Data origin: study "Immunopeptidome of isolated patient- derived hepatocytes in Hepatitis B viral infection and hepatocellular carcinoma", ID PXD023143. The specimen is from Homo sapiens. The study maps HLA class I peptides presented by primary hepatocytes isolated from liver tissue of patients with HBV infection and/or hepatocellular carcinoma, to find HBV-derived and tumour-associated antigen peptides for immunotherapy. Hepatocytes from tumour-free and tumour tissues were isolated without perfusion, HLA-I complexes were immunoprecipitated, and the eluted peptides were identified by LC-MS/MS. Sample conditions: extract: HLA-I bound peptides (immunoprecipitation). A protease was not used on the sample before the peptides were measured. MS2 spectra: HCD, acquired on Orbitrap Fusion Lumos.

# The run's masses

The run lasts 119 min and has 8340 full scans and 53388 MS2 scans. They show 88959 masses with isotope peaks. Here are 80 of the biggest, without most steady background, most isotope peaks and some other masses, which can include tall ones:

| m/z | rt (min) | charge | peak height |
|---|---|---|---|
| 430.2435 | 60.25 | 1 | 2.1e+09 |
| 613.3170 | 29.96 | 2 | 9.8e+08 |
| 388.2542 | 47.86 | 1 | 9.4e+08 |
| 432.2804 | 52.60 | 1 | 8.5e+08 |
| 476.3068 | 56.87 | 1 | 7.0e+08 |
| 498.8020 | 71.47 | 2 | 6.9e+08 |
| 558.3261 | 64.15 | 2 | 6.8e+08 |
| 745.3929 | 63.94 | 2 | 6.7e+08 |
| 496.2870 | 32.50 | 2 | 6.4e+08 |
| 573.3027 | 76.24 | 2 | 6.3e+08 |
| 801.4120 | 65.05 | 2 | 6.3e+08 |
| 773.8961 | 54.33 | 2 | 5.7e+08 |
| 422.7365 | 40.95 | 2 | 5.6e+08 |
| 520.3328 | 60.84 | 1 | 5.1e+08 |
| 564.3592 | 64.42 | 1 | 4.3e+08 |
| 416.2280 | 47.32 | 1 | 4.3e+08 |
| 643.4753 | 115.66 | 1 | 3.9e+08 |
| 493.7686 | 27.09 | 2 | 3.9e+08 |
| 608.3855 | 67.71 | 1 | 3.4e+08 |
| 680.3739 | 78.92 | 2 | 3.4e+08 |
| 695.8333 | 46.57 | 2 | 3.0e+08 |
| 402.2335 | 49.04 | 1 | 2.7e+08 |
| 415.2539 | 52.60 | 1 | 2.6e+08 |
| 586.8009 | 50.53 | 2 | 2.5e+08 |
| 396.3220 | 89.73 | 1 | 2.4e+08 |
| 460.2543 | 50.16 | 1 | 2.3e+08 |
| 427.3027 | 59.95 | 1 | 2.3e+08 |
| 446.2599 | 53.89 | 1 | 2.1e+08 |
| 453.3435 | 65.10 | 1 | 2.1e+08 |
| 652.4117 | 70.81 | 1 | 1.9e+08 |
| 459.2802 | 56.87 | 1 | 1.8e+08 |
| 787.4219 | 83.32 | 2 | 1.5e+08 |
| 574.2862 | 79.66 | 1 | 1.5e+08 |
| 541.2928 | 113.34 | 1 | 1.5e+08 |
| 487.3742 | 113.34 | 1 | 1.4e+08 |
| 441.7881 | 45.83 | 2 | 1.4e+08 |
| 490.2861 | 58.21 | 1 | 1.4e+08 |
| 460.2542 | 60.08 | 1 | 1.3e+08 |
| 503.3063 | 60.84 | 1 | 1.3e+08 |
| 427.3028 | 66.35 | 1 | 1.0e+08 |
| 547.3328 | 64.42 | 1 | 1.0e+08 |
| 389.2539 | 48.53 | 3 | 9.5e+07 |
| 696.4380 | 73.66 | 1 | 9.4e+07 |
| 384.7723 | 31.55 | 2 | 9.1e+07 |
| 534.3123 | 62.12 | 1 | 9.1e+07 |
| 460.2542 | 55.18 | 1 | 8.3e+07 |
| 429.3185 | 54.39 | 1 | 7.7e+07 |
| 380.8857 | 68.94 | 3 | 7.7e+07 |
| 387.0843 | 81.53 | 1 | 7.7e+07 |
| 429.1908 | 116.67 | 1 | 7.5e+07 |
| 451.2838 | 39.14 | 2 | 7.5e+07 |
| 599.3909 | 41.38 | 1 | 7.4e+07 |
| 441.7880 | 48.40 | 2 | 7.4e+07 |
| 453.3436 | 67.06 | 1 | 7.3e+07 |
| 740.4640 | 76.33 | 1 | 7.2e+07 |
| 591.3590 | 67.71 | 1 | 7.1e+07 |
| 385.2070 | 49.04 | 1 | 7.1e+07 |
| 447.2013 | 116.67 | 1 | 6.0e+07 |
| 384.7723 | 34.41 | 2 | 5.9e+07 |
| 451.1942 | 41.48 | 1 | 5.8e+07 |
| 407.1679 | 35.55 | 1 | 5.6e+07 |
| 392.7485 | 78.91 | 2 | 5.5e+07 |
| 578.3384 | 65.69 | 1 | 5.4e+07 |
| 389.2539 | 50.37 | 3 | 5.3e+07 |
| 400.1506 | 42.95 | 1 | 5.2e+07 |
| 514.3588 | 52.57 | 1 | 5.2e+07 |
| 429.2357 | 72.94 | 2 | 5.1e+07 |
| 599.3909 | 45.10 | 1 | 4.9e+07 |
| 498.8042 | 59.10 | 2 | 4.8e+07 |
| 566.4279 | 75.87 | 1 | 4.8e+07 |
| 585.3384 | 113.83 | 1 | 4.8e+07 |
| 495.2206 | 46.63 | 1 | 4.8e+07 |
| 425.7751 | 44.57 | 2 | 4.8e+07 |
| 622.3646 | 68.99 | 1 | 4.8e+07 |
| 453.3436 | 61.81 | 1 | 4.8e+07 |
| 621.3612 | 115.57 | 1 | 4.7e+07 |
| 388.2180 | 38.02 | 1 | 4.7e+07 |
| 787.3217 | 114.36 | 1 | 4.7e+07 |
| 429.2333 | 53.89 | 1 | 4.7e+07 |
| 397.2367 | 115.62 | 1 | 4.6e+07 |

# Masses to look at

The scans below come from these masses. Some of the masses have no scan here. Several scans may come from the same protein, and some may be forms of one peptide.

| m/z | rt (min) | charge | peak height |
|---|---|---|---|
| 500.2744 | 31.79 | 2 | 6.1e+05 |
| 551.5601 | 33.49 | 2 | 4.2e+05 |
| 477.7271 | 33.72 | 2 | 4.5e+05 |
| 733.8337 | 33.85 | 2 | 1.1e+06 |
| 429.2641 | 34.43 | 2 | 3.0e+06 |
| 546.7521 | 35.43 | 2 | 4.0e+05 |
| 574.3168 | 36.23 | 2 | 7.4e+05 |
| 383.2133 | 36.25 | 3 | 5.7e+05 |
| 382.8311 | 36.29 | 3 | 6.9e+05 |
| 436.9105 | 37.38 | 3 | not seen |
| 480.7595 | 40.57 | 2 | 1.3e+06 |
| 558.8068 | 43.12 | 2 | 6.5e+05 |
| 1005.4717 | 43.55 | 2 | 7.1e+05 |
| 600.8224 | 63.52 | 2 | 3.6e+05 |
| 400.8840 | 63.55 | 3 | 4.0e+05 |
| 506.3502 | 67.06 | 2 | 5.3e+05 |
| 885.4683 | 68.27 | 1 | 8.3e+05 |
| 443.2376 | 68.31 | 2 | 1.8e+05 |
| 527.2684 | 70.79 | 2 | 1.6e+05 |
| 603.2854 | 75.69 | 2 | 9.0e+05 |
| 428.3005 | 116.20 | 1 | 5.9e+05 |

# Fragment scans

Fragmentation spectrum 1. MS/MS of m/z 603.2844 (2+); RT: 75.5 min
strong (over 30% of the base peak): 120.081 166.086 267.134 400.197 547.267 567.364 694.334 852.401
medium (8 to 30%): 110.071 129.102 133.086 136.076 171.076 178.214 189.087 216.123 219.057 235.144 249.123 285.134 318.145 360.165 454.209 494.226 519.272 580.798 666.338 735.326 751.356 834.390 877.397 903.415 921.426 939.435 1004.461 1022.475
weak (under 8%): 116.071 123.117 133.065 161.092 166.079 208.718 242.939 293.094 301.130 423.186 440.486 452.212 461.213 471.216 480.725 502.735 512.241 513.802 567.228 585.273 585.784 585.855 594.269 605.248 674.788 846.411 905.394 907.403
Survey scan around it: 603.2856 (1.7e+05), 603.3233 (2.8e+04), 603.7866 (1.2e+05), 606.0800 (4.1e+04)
Peptide candidates:
1. VYHFFGTSTF - almost certain, 99%
Peak identities:
mz,ion
166.086,y1
120.081,immonium F
400.197,b3
267.134,y2
852.401,b7
694.334,b5
547.267,b4
921.426,b8-H2O
834.390,b7-H2O
136.076,immonium Y
751.356,b6
519.272,a4
1022.475,b9-H2O
110.071,immonium H
189.087,int(TS)
235.144,a2
249.123,y2-H2O
666.338,a5
285.134,int(HF)
171.076,int(TS-H2O)
494.226,y5-H2O
939.435,b8
161.092,int(TS-CO)
301.130,int(YH)
461.213,b8-H2O++

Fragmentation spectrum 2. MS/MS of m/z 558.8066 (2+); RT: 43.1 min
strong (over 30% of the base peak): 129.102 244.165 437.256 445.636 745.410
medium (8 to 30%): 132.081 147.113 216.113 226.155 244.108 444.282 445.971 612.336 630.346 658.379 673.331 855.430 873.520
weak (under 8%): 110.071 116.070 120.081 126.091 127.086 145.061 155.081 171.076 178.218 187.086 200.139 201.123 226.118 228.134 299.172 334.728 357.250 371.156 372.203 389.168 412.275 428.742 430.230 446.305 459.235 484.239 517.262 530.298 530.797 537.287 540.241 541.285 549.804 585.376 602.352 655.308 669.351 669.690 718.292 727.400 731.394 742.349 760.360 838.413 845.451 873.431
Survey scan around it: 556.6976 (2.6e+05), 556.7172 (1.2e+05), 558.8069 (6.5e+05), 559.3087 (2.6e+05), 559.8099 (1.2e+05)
Peptide candidates:
1. GWKSVDSIPK - almost certain, 99%
Peak identities:
mz,ion
244.165,y2
129.102,y1-H2O
745.410,y7
437.256,y8++
216.113,a2
226.155,y2-H2O
244.108,b2
444.282,y4
147.113,y1
673.331,b6
855.430,b8-H2O
658.379,y6
428.742,y8-NH3++
760.360,b7
389.168,int(SVDS)
459.235,b4
372.203,b3
430.230,int(KSVD)
530.797,y9++ isotope
357.250,y3
549.804,p-H2O++
530.298,y9++
201.123,int(SI)
742.349,b7-H2O
727.400,y7-H2O

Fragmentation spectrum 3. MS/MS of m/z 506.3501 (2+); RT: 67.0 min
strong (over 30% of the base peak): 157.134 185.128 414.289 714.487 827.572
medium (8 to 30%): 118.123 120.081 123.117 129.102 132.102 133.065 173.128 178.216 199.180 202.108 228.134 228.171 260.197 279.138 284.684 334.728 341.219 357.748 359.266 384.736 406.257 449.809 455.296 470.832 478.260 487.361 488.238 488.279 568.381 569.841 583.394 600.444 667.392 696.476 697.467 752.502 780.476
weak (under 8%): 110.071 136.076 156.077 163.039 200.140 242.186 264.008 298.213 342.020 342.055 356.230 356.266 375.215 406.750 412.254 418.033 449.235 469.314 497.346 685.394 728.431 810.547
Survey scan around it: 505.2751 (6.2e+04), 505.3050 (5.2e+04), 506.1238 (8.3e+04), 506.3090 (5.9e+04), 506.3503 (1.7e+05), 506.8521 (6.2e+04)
Peptide candidates:
1. ALLNIKVKL - almost certain, 99%
Peak identities:
mz,ion
157.134,a2
827.572,y7
714.487,y6
185.128,b2
414.289,y7++
228.134,int(LN)
260.197,y2
600.444,y5
487.361,y4
455.296,int(NIKV)
470.832,y8++
697.467,y6-NH3
752.502,b7
357.748,y6++
359.266,y3
132.102,y1
341.219,int(LLN)
228.171,int(KV)
469.314,int(LNIK)
298.213,b3
810.547,y7-NH3
356.266,int(KVK)
412.254,b4
200.140,int(LN-CO)
497.346,p-H2O++
242.186,y2-H2O
356.230,int(NIK)

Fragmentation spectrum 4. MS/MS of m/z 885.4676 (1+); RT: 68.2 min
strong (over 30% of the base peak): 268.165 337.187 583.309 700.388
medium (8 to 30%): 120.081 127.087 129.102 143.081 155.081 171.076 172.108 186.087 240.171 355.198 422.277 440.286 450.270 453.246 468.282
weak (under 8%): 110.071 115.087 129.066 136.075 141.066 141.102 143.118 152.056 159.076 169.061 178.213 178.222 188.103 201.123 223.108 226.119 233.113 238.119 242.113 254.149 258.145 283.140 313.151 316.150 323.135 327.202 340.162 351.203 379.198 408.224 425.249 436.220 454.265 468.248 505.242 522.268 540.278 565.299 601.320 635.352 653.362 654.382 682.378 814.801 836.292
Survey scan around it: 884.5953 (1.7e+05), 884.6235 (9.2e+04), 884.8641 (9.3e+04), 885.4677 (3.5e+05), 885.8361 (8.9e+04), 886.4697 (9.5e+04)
Peptide candidates:
1. GQPGLSLDV - almost certain, 99%
Peak identities:
mz,ion
700.388,y7
583.309,int(PGLSLD)
268.165,int(PGL)
355.198,int(PGLS)
468.282,int(PGLSL)
186.087,b2
453.246,b5
233.113,y2
316.150,int(SLD)
682.378,y7-H2O
283.140,b3
340.162,b4
540.278,b6
653.362,b7
258.145,int(GLS)
522.268,b6-H2O
436.220,b5-NH3
425.249,a5
323.135,b4-NH3
635.352,b7-H2O

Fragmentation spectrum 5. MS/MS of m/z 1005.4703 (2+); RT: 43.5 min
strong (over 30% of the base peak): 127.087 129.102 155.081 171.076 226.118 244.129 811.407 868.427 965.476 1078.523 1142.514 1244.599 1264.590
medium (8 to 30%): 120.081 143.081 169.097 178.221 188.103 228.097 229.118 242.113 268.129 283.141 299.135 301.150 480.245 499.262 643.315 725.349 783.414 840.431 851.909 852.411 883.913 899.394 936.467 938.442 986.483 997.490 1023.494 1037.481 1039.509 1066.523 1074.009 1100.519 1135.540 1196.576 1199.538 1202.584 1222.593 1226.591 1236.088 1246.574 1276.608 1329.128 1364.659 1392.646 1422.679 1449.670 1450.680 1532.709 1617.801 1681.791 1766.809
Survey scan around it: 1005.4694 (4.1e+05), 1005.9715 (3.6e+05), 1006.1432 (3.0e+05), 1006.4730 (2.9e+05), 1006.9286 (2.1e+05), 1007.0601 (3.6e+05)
Peptide candidates: none found

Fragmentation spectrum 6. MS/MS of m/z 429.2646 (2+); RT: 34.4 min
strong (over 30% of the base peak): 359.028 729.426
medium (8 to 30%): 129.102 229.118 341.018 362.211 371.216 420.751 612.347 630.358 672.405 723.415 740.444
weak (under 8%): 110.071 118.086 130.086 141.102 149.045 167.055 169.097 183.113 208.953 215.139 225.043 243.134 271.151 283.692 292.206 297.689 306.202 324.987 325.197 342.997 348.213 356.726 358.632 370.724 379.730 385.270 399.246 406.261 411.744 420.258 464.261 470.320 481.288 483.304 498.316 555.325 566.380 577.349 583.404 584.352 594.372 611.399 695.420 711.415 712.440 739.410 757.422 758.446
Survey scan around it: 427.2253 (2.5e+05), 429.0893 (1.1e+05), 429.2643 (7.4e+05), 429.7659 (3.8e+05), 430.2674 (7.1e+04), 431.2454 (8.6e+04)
Peptide candidates:
1. KGGRVLEV - almost certain, 98%
Peak identities:
mz,ion
729.426,y7
420.751,p-NH3++
362.211,b7-NH3++
672.405,y6
229.118,y2-H2O
723.415,b7-NH3
740.444,b7
370.724,b7++
594.372,b6-NH3
118.086,y1
297.689,b6-NH3++
611.399,b6
583.404,a6
711.415,y7-H2O
481.288,b5-NH3
420.258,p-H2O++
243.134,int(LE)
271.151,int(GGR)
470.320,a5
306.202,b6++
399.246,b4
169.097,b2-NH3
215.139,int(LE-CO)
498.316,b5

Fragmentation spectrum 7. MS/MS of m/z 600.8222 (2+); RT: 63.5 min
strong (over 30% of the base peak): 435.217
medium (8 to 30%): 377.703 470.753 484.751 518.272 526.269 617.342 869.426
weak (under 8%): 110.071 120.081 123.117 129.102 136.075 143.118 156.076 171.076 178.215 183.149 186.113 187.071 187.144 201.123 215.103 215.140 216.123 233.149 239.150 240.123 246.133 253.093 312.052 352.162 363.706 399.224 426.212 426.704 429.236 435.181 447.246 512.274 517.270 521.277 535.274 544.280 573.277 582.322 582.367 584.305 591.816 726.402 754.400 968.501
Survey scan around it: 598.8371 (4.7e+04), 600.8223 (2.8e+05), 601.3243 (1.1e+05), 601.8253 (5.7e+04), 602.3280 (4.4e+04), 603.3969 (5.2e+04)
Peptide candidates:
1. VRFDVHDVTL - almost certain, 99%
Peak identities:
mz,ion
435.217,b7++
526.269,b9-H2O++
484.751,b8++
869.426,b7
518.272,b4
377.703,b6++
617.342,b5
535.274,b9++
233.149,y2
754.400,b6
968.501,b8
110.071,immonium H
352.162,int(DVH)
120.081,immonium F
201.123,int(VT)
591.816,p-H2O++
253.093,int(HD)
726.402,a6
426.704,b7-NH3++
584.305,y5
215.103,int(DV)
239.150,b2-NH3
429.236,y4-H2O
426.212,b7-H2O++
215.140,y2-H2O
447.246,y4

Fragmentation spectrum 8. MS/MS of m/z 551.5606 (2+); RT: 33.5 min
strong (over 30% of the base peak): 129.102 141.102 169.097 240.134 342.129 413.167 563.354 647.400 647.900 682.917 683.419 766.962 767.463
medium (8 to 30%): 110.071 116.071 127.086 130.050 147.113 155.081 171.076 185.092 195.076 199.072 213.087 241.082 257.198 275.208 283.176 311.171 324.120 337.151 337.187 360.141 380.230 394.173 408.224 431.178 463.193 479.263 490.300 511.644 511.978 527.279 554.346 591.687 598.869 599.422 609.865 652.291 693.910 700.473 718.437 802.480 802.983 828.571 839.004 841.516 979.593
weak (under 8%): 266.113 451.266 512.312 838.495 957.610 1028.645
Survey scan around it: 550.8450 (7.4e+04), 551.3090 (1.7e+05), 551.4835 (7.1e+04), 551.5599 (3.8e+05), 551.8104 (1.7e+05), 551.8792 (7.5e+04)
Peptide candidates: no peptide assigned

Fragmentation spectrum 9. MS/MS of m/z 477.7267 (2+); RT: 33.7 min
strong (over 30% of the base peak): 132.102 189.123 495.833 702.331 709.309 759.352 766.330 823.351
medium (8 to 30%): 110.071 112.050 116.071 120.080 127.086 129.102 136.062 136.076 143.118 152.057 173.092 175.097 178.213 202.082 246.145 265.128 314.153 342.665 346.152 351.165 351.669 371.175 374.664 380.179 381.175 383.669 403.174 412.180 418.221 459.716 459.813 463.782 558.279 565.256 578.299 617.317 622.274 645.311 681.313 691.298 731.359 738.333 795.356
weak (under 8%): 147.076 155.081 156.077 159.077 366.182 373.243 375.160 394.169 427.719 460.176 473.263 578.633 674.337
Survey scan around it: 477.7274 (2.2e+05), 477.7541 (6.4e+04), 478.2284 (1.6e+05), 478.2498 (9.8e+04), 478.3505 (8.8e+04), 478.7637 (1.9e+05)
Peptide candidates:
1. FRGGM(+15.99)GSGGL - highly likely, 95%
Peak identities:
mz,ion
823.351,b9
132.102,y1
189.123,y2
766.330,b8
709.309,b7
759.352,b9-CH4SO
702.331,b8-CH4SO
622.274,b6
246.145,y3
565.256,b5
795.356,a9
346.152,b7-H2O++
681.313,a7
645.311,b7-CH4SO
403.174,b9-H2O++
374.664,b8-H2O++
120.080,immonium F
412.180,b9++
738.333,a8
383.669,b8++
558.279,b6-CH4SO
691.298,b7-H2O
418.221,b4
202.082,int(GSG)

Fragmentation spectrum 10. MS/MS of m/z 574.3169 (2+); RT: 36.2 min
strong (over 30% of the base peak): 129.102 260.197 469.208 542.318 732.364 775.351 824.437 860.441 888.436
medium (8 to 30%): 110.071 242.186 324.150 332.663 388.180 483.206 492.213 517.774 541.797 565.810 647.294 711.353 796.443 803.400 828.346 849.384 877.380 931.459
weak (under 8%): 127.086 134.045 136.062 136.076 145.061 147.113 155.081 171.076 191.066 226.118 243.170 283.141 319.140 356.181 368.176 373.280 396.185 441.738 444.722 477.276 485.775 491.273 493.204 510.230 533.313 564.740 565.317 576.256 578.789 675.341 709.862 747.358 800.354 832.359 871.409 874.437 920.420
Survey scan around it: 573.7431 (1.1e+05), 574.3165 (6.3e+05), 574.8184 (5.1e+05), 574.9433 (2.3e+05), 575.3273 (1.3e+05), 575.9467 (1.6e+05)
Peptide candidates:
1. RQM(+15.99)SGAQIKI - highly likely, 90%
Peak identities:
mz,ion
888.436,b8
775.351,b7
542.318,p-CH4SO++
860.441,a8
260.197,y2
824.437,b8-CH4SO
647.294,b6
711.353,b7-CH4SO
242.186,y2-H2O
388.180,b7++
324.150,b6++
871.409,b8-NH3
576.256,b5
243.170,y2-NH3
565.317,p-H2O++
747.358,a7
373.280,y3
444.722,b8++

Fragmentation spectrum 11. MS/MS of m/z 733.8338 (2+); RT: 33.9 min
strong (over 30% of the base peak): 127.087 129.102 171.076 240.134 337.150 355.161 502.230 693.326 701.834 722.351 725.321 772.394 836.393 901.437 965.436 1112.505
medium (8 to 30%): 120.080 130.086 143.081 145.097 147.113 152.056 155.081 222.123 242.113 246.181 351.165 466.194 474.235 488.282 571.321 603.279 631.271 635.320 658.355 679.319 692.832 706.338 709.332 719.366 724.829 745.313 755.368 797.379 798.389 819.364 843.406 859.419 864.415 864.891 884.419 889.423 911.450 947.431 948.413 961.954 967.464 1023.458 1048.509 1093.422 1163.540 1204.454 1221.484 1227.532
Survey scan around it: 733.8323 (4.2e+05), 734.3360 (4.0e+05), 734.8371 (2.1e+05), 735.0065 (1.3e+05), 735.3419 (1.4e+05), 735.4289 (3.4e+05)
Peptide candidates:
1. (-17.03)-QKDFENSM(+15.99)NQVK - almost certain, 99%
Peak identities:
mz,ion
836.393,y7
701.834,p-CH4SO++
355.161,b3
129.102,y1-H2O
965.436,y8
722.351,y6
240.134,b2
772.394,y7-CH4SO
502.230,b4
725.321,p-NH3++
901.437,y8-CH4SO
337.150,b3-H2O
1112.505,y9
474.235,a4
147.113,y1
658.355,y6-CH4SO
1227.532,y10
631.271,b5
246.181,y2
635.320,y5
488.282,y4
1163.540,y10-CH4SO
1048.509,y9-CH4SO
745.313,b6
819.364,y7-NH3
948.413,y8-NH3
1221.484,b10
724.829,p-H2O++
130.086,y1-NH3
1204.454,b10-NH3
222.123,b2-H2O
947.431,y8-H2O
603.279,a5
1093.422,b9
571.321,y5-CH4SO
120.080,immonium F

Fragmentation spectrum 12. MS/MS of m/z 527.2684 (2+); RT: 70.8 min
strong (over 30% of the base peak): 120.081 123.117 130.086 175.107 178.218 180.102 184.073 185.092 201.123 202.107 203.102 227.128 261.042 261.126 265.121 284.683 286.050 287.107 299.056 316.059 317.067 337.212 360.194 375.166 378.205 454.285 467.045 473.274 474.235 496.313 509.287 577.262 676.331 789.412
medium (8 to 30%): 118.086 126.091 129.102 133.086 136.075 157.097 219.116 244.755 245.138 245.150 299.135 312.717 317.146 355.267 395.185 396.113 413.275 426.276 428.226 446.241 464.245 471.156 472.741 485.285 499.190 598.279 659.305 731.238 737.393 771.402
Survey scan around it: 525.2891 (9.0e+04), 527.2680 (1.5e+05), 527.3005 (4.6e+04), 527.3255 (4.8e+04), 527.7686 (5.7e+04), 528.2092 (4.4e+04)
Peptide candidates:
1. TTNPYVLM(+15.99)V - almost certain, 99%
Peak identities:
mz,ion
265.121,y2
175.107,a2
676.331,b6
185.092,b2-H2O
474.235,int(NPYV)
375.166,int(NPY)
203.102,b2
360.194,y3-H2O
201.123,y2-CH4SO
473.274,int(PYVL)
789.412,b7
378.205,y3
577.262,b5
659.305,b6-NH3
136.075,immonium Y
299.135,b3-H2O
737.393,y6
771.402,b7-H2O
317.146,b3
118.086,y1
413.275,y4-CH4SO

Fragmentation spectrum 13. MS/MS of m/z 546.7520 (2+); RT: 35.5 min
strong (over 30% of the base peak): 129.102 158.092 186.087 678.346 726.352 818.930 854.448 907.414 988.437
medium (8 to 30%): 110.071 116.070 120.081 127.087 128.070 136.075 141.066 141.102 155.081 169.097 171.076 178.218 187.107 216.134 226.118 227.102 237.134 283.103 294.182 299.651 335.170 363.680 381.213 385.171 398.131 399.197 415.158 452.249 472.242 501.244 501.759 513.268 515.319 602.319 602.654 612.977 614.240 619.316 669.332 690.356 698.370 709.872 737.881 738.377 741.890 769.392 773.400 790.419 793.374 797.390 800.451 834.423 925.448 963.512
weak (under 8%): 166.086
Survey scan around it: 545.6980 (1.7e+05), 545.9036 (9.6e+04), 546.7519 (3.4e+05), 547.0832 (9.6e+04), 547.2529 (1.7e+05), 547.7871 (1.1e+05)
Peptide candidates:
1. NANDPEASKF - almost certain, 99%
Peak identities:
mz,ion
678.346,y6
158.092,a2
907.414,y8
186.087,b2
793.374,y7
294.182,y2
513.268,int(PEASK)
381.213,y3
120.081,immonium F
415.158,b4
398.131,b4-NH3
385.171,int(PEAS)
283.103,b3-NH3
452.249,y4
166.086,y1

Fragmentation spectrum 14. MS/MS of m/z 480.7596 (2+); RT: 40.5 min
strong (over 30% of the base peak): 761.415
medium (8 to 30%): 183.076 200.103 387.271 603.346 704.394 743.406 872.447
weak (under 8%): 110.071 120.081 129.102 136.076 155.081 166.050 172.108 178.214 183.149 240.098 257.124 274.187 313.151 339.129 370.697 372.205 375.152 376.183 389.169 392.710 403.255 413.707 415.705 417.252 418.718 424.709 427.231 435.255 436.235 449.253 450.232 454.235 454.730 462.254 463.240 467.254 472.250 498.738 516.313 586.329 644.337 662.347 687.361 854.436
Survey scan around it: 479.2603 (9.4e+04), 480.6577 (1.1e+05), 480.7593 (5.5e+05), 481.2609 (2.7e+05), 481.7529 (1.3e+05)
Peptide candidates:
1. AQGTSELRV - almost certain, 99%
Peak identities:
mz,ion
761.415,y7
200.103,b2
183.076,b2-NH3
872.447,y8-NH3
603.346,y5
387.271,y3
704.394,y6
743.406,y7-H2O
436.235,y8-H2O++
516.313,y4
257.124,b3
172.108,a2
372.205,y7-H2O++
274.187,y2
472.250,p-NH3++
375.152,int(GTSE)
240.098,b3-NH3
687.361,y6-NH3
413.707,b8-NH3++

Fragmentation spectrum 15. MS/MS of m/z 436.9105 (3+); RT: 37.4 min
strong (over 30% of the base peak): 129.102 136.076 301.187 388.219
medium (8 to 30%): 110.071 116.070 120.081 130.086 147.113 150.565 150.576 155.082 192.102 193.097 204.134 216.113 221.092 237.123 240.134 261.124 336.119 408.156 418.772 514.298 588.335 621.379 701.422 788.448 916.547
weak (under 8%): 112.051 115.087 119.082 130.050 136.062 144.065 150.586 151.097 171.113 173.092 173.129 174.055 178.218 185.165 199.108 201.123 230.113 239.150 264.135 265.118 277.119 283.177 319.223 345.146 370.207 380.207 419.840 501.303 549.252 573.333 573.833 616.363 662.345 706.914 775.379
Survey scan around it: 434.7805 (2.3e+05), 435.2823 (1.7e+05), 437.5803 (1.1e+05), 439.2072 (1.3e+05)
Peptide candidates:
1. YTQKSLSLSPGK - almost certain, 99%
Peak identities:
mz,ion
136.076,immonium Y
301.187,y3
388.219,y4
129.102,y1-H2O
788.448,y8
237.123,a2
588.335,y6
147.113,y1
916.547,y9
701.422,y7
204.134,y2
155.082,int(PG)
130.086,y1-NH3
283.177,y3-H2O
230.113,int(TQ)
573.833,y11++ isotope
201.123,int(SL)
173.129,int(SL-CO)
573.333,y11++
501.303,y5
151.097,y3++
265.118,b2
370.207,y4-H2O

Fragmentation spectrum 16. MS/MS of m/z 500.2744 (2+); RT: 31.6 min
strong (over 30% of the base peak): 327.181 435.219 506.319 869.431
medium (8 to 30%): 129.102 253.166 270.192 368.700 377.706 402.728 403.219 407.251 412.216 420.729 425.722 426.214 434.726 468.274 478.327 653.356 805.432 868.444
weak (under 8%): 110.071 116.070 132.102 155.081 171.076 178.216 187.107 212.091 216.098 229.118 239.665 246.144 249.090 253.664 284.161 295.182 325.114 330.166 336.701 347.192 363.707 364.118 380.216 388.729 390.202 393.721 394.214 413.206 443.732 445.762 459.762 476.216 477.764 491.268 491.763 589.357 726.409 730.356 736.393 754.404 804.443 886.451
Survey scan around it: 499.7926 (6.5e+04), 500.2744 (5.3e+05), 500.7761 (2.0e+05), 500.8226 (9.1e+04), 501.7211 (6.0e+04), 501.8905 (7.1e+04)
Peptide candidates:
1. LRHVM(+15.99)TNL - almost certain, 99%
Peak identities:
mz,ion
435.219,y7-NH3++
506.319,b4
327.181,b5++
869.431,y7-NH3
434.726,b7++
653.356,b5
368.700,b6-H2O++
426.214,b7-NH3++
407.251,b3
425.722,b7-H2O++
270.192,b2
377.706,b6++
868.444,b7
253.166,b2-NH3
468.274,p-CH4SO++
478.327,a4
253.664,b4++
216.098,int(TN)
491.763,p-NH3++
229.118,y2-NH3
110.071,immonium H
491.268,p-H2O++
246.144,y2
589.357,b5-CH4SO
249.090,int(M(+15.99)T)
754.404,b6
443.732,y7++
132.102,y1
886.451,y7
330.166,y3-NH3
730.356,y6
804.443,b7-CH4SO
476.216,y4-H2O
347.192,y3
726.409,a6
736.393,b6-H2O

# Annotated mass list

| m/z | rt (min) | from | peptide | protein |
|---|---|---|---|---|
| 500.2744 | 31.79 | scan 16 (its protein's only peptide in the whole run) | LRHVM(+15.99)TNL | CALM1 (rests on one peptide) |
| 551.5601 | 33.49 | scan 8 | unassigned | - |
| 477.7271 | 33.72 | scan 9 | FRGGM(+15.99)GSGGL | KRT18 (or a close relative) |
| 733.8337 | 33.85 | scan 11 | (-17.03)-QKDFENSM(+15.99)NQVK | ECI2 |
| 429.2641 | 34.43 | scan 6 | KGGRVLEV | GAMT |
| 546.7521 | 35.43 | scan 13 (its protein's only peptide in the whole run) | NANDPEASKF | PPA2 (rests on one peptide) |
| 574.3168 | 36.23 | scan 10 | RQM(+15.99)SGAQIKI | PCBP1 (or a close relative) |
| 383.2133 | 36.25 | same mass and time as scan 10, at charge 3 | RQM(+15.99)SGAQIKI | PCBP1 (or a close relative) |
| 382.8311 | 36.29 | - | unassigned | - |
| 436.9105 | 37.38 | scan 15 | YTQKSLSLSPGK | Immunoglobulin gamma-1 heavy chain (P0DOX5) |
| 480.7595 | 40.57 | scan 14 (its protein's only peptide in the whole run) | AQGTSELRV | FCN2 (rests on one peptide) |
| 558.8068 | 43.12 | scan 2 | GWKSVDSIPK | ADH4 |
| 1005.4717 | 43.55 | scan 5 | unassigned | - |
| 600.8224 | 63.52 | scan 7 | VRFDVHDVTL | EEF2 |
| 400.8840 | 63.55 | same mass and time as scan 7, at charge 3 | VRFDVHDVTL | EEF2 |
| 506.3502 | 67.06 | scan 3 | ALLNIKVKL | KRT18 (or a close relative) |
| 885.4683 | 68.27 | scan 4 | GQPGLSLDV | ASPG |
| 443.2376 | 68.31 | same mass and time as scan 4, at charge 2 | GQPGLSLDV | ASPG |
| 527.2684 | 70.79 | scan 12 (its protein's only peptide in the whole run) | TTNPYVLM(+15.99)V | LCP2 (rests on one peptide) |
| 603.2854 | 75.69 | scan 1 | VYHFFGTSTF | ADH4 |
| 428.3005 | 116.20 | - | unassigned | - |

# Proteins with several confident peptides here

- Scans 1 and 2: 2 peptides of All-trans-retinol dehydrogenase [NAD(+)] ADH4 (ADH4, P08319). These scans cover residues 143-152 and 327-336 of its 380 residues.
- Scans 3 and 9: 2 peptides of Keratin, type I cytoskeletal 18 (KRT18, P05783). These scans cover residues 54-63 and 365-373 of its 430 residues.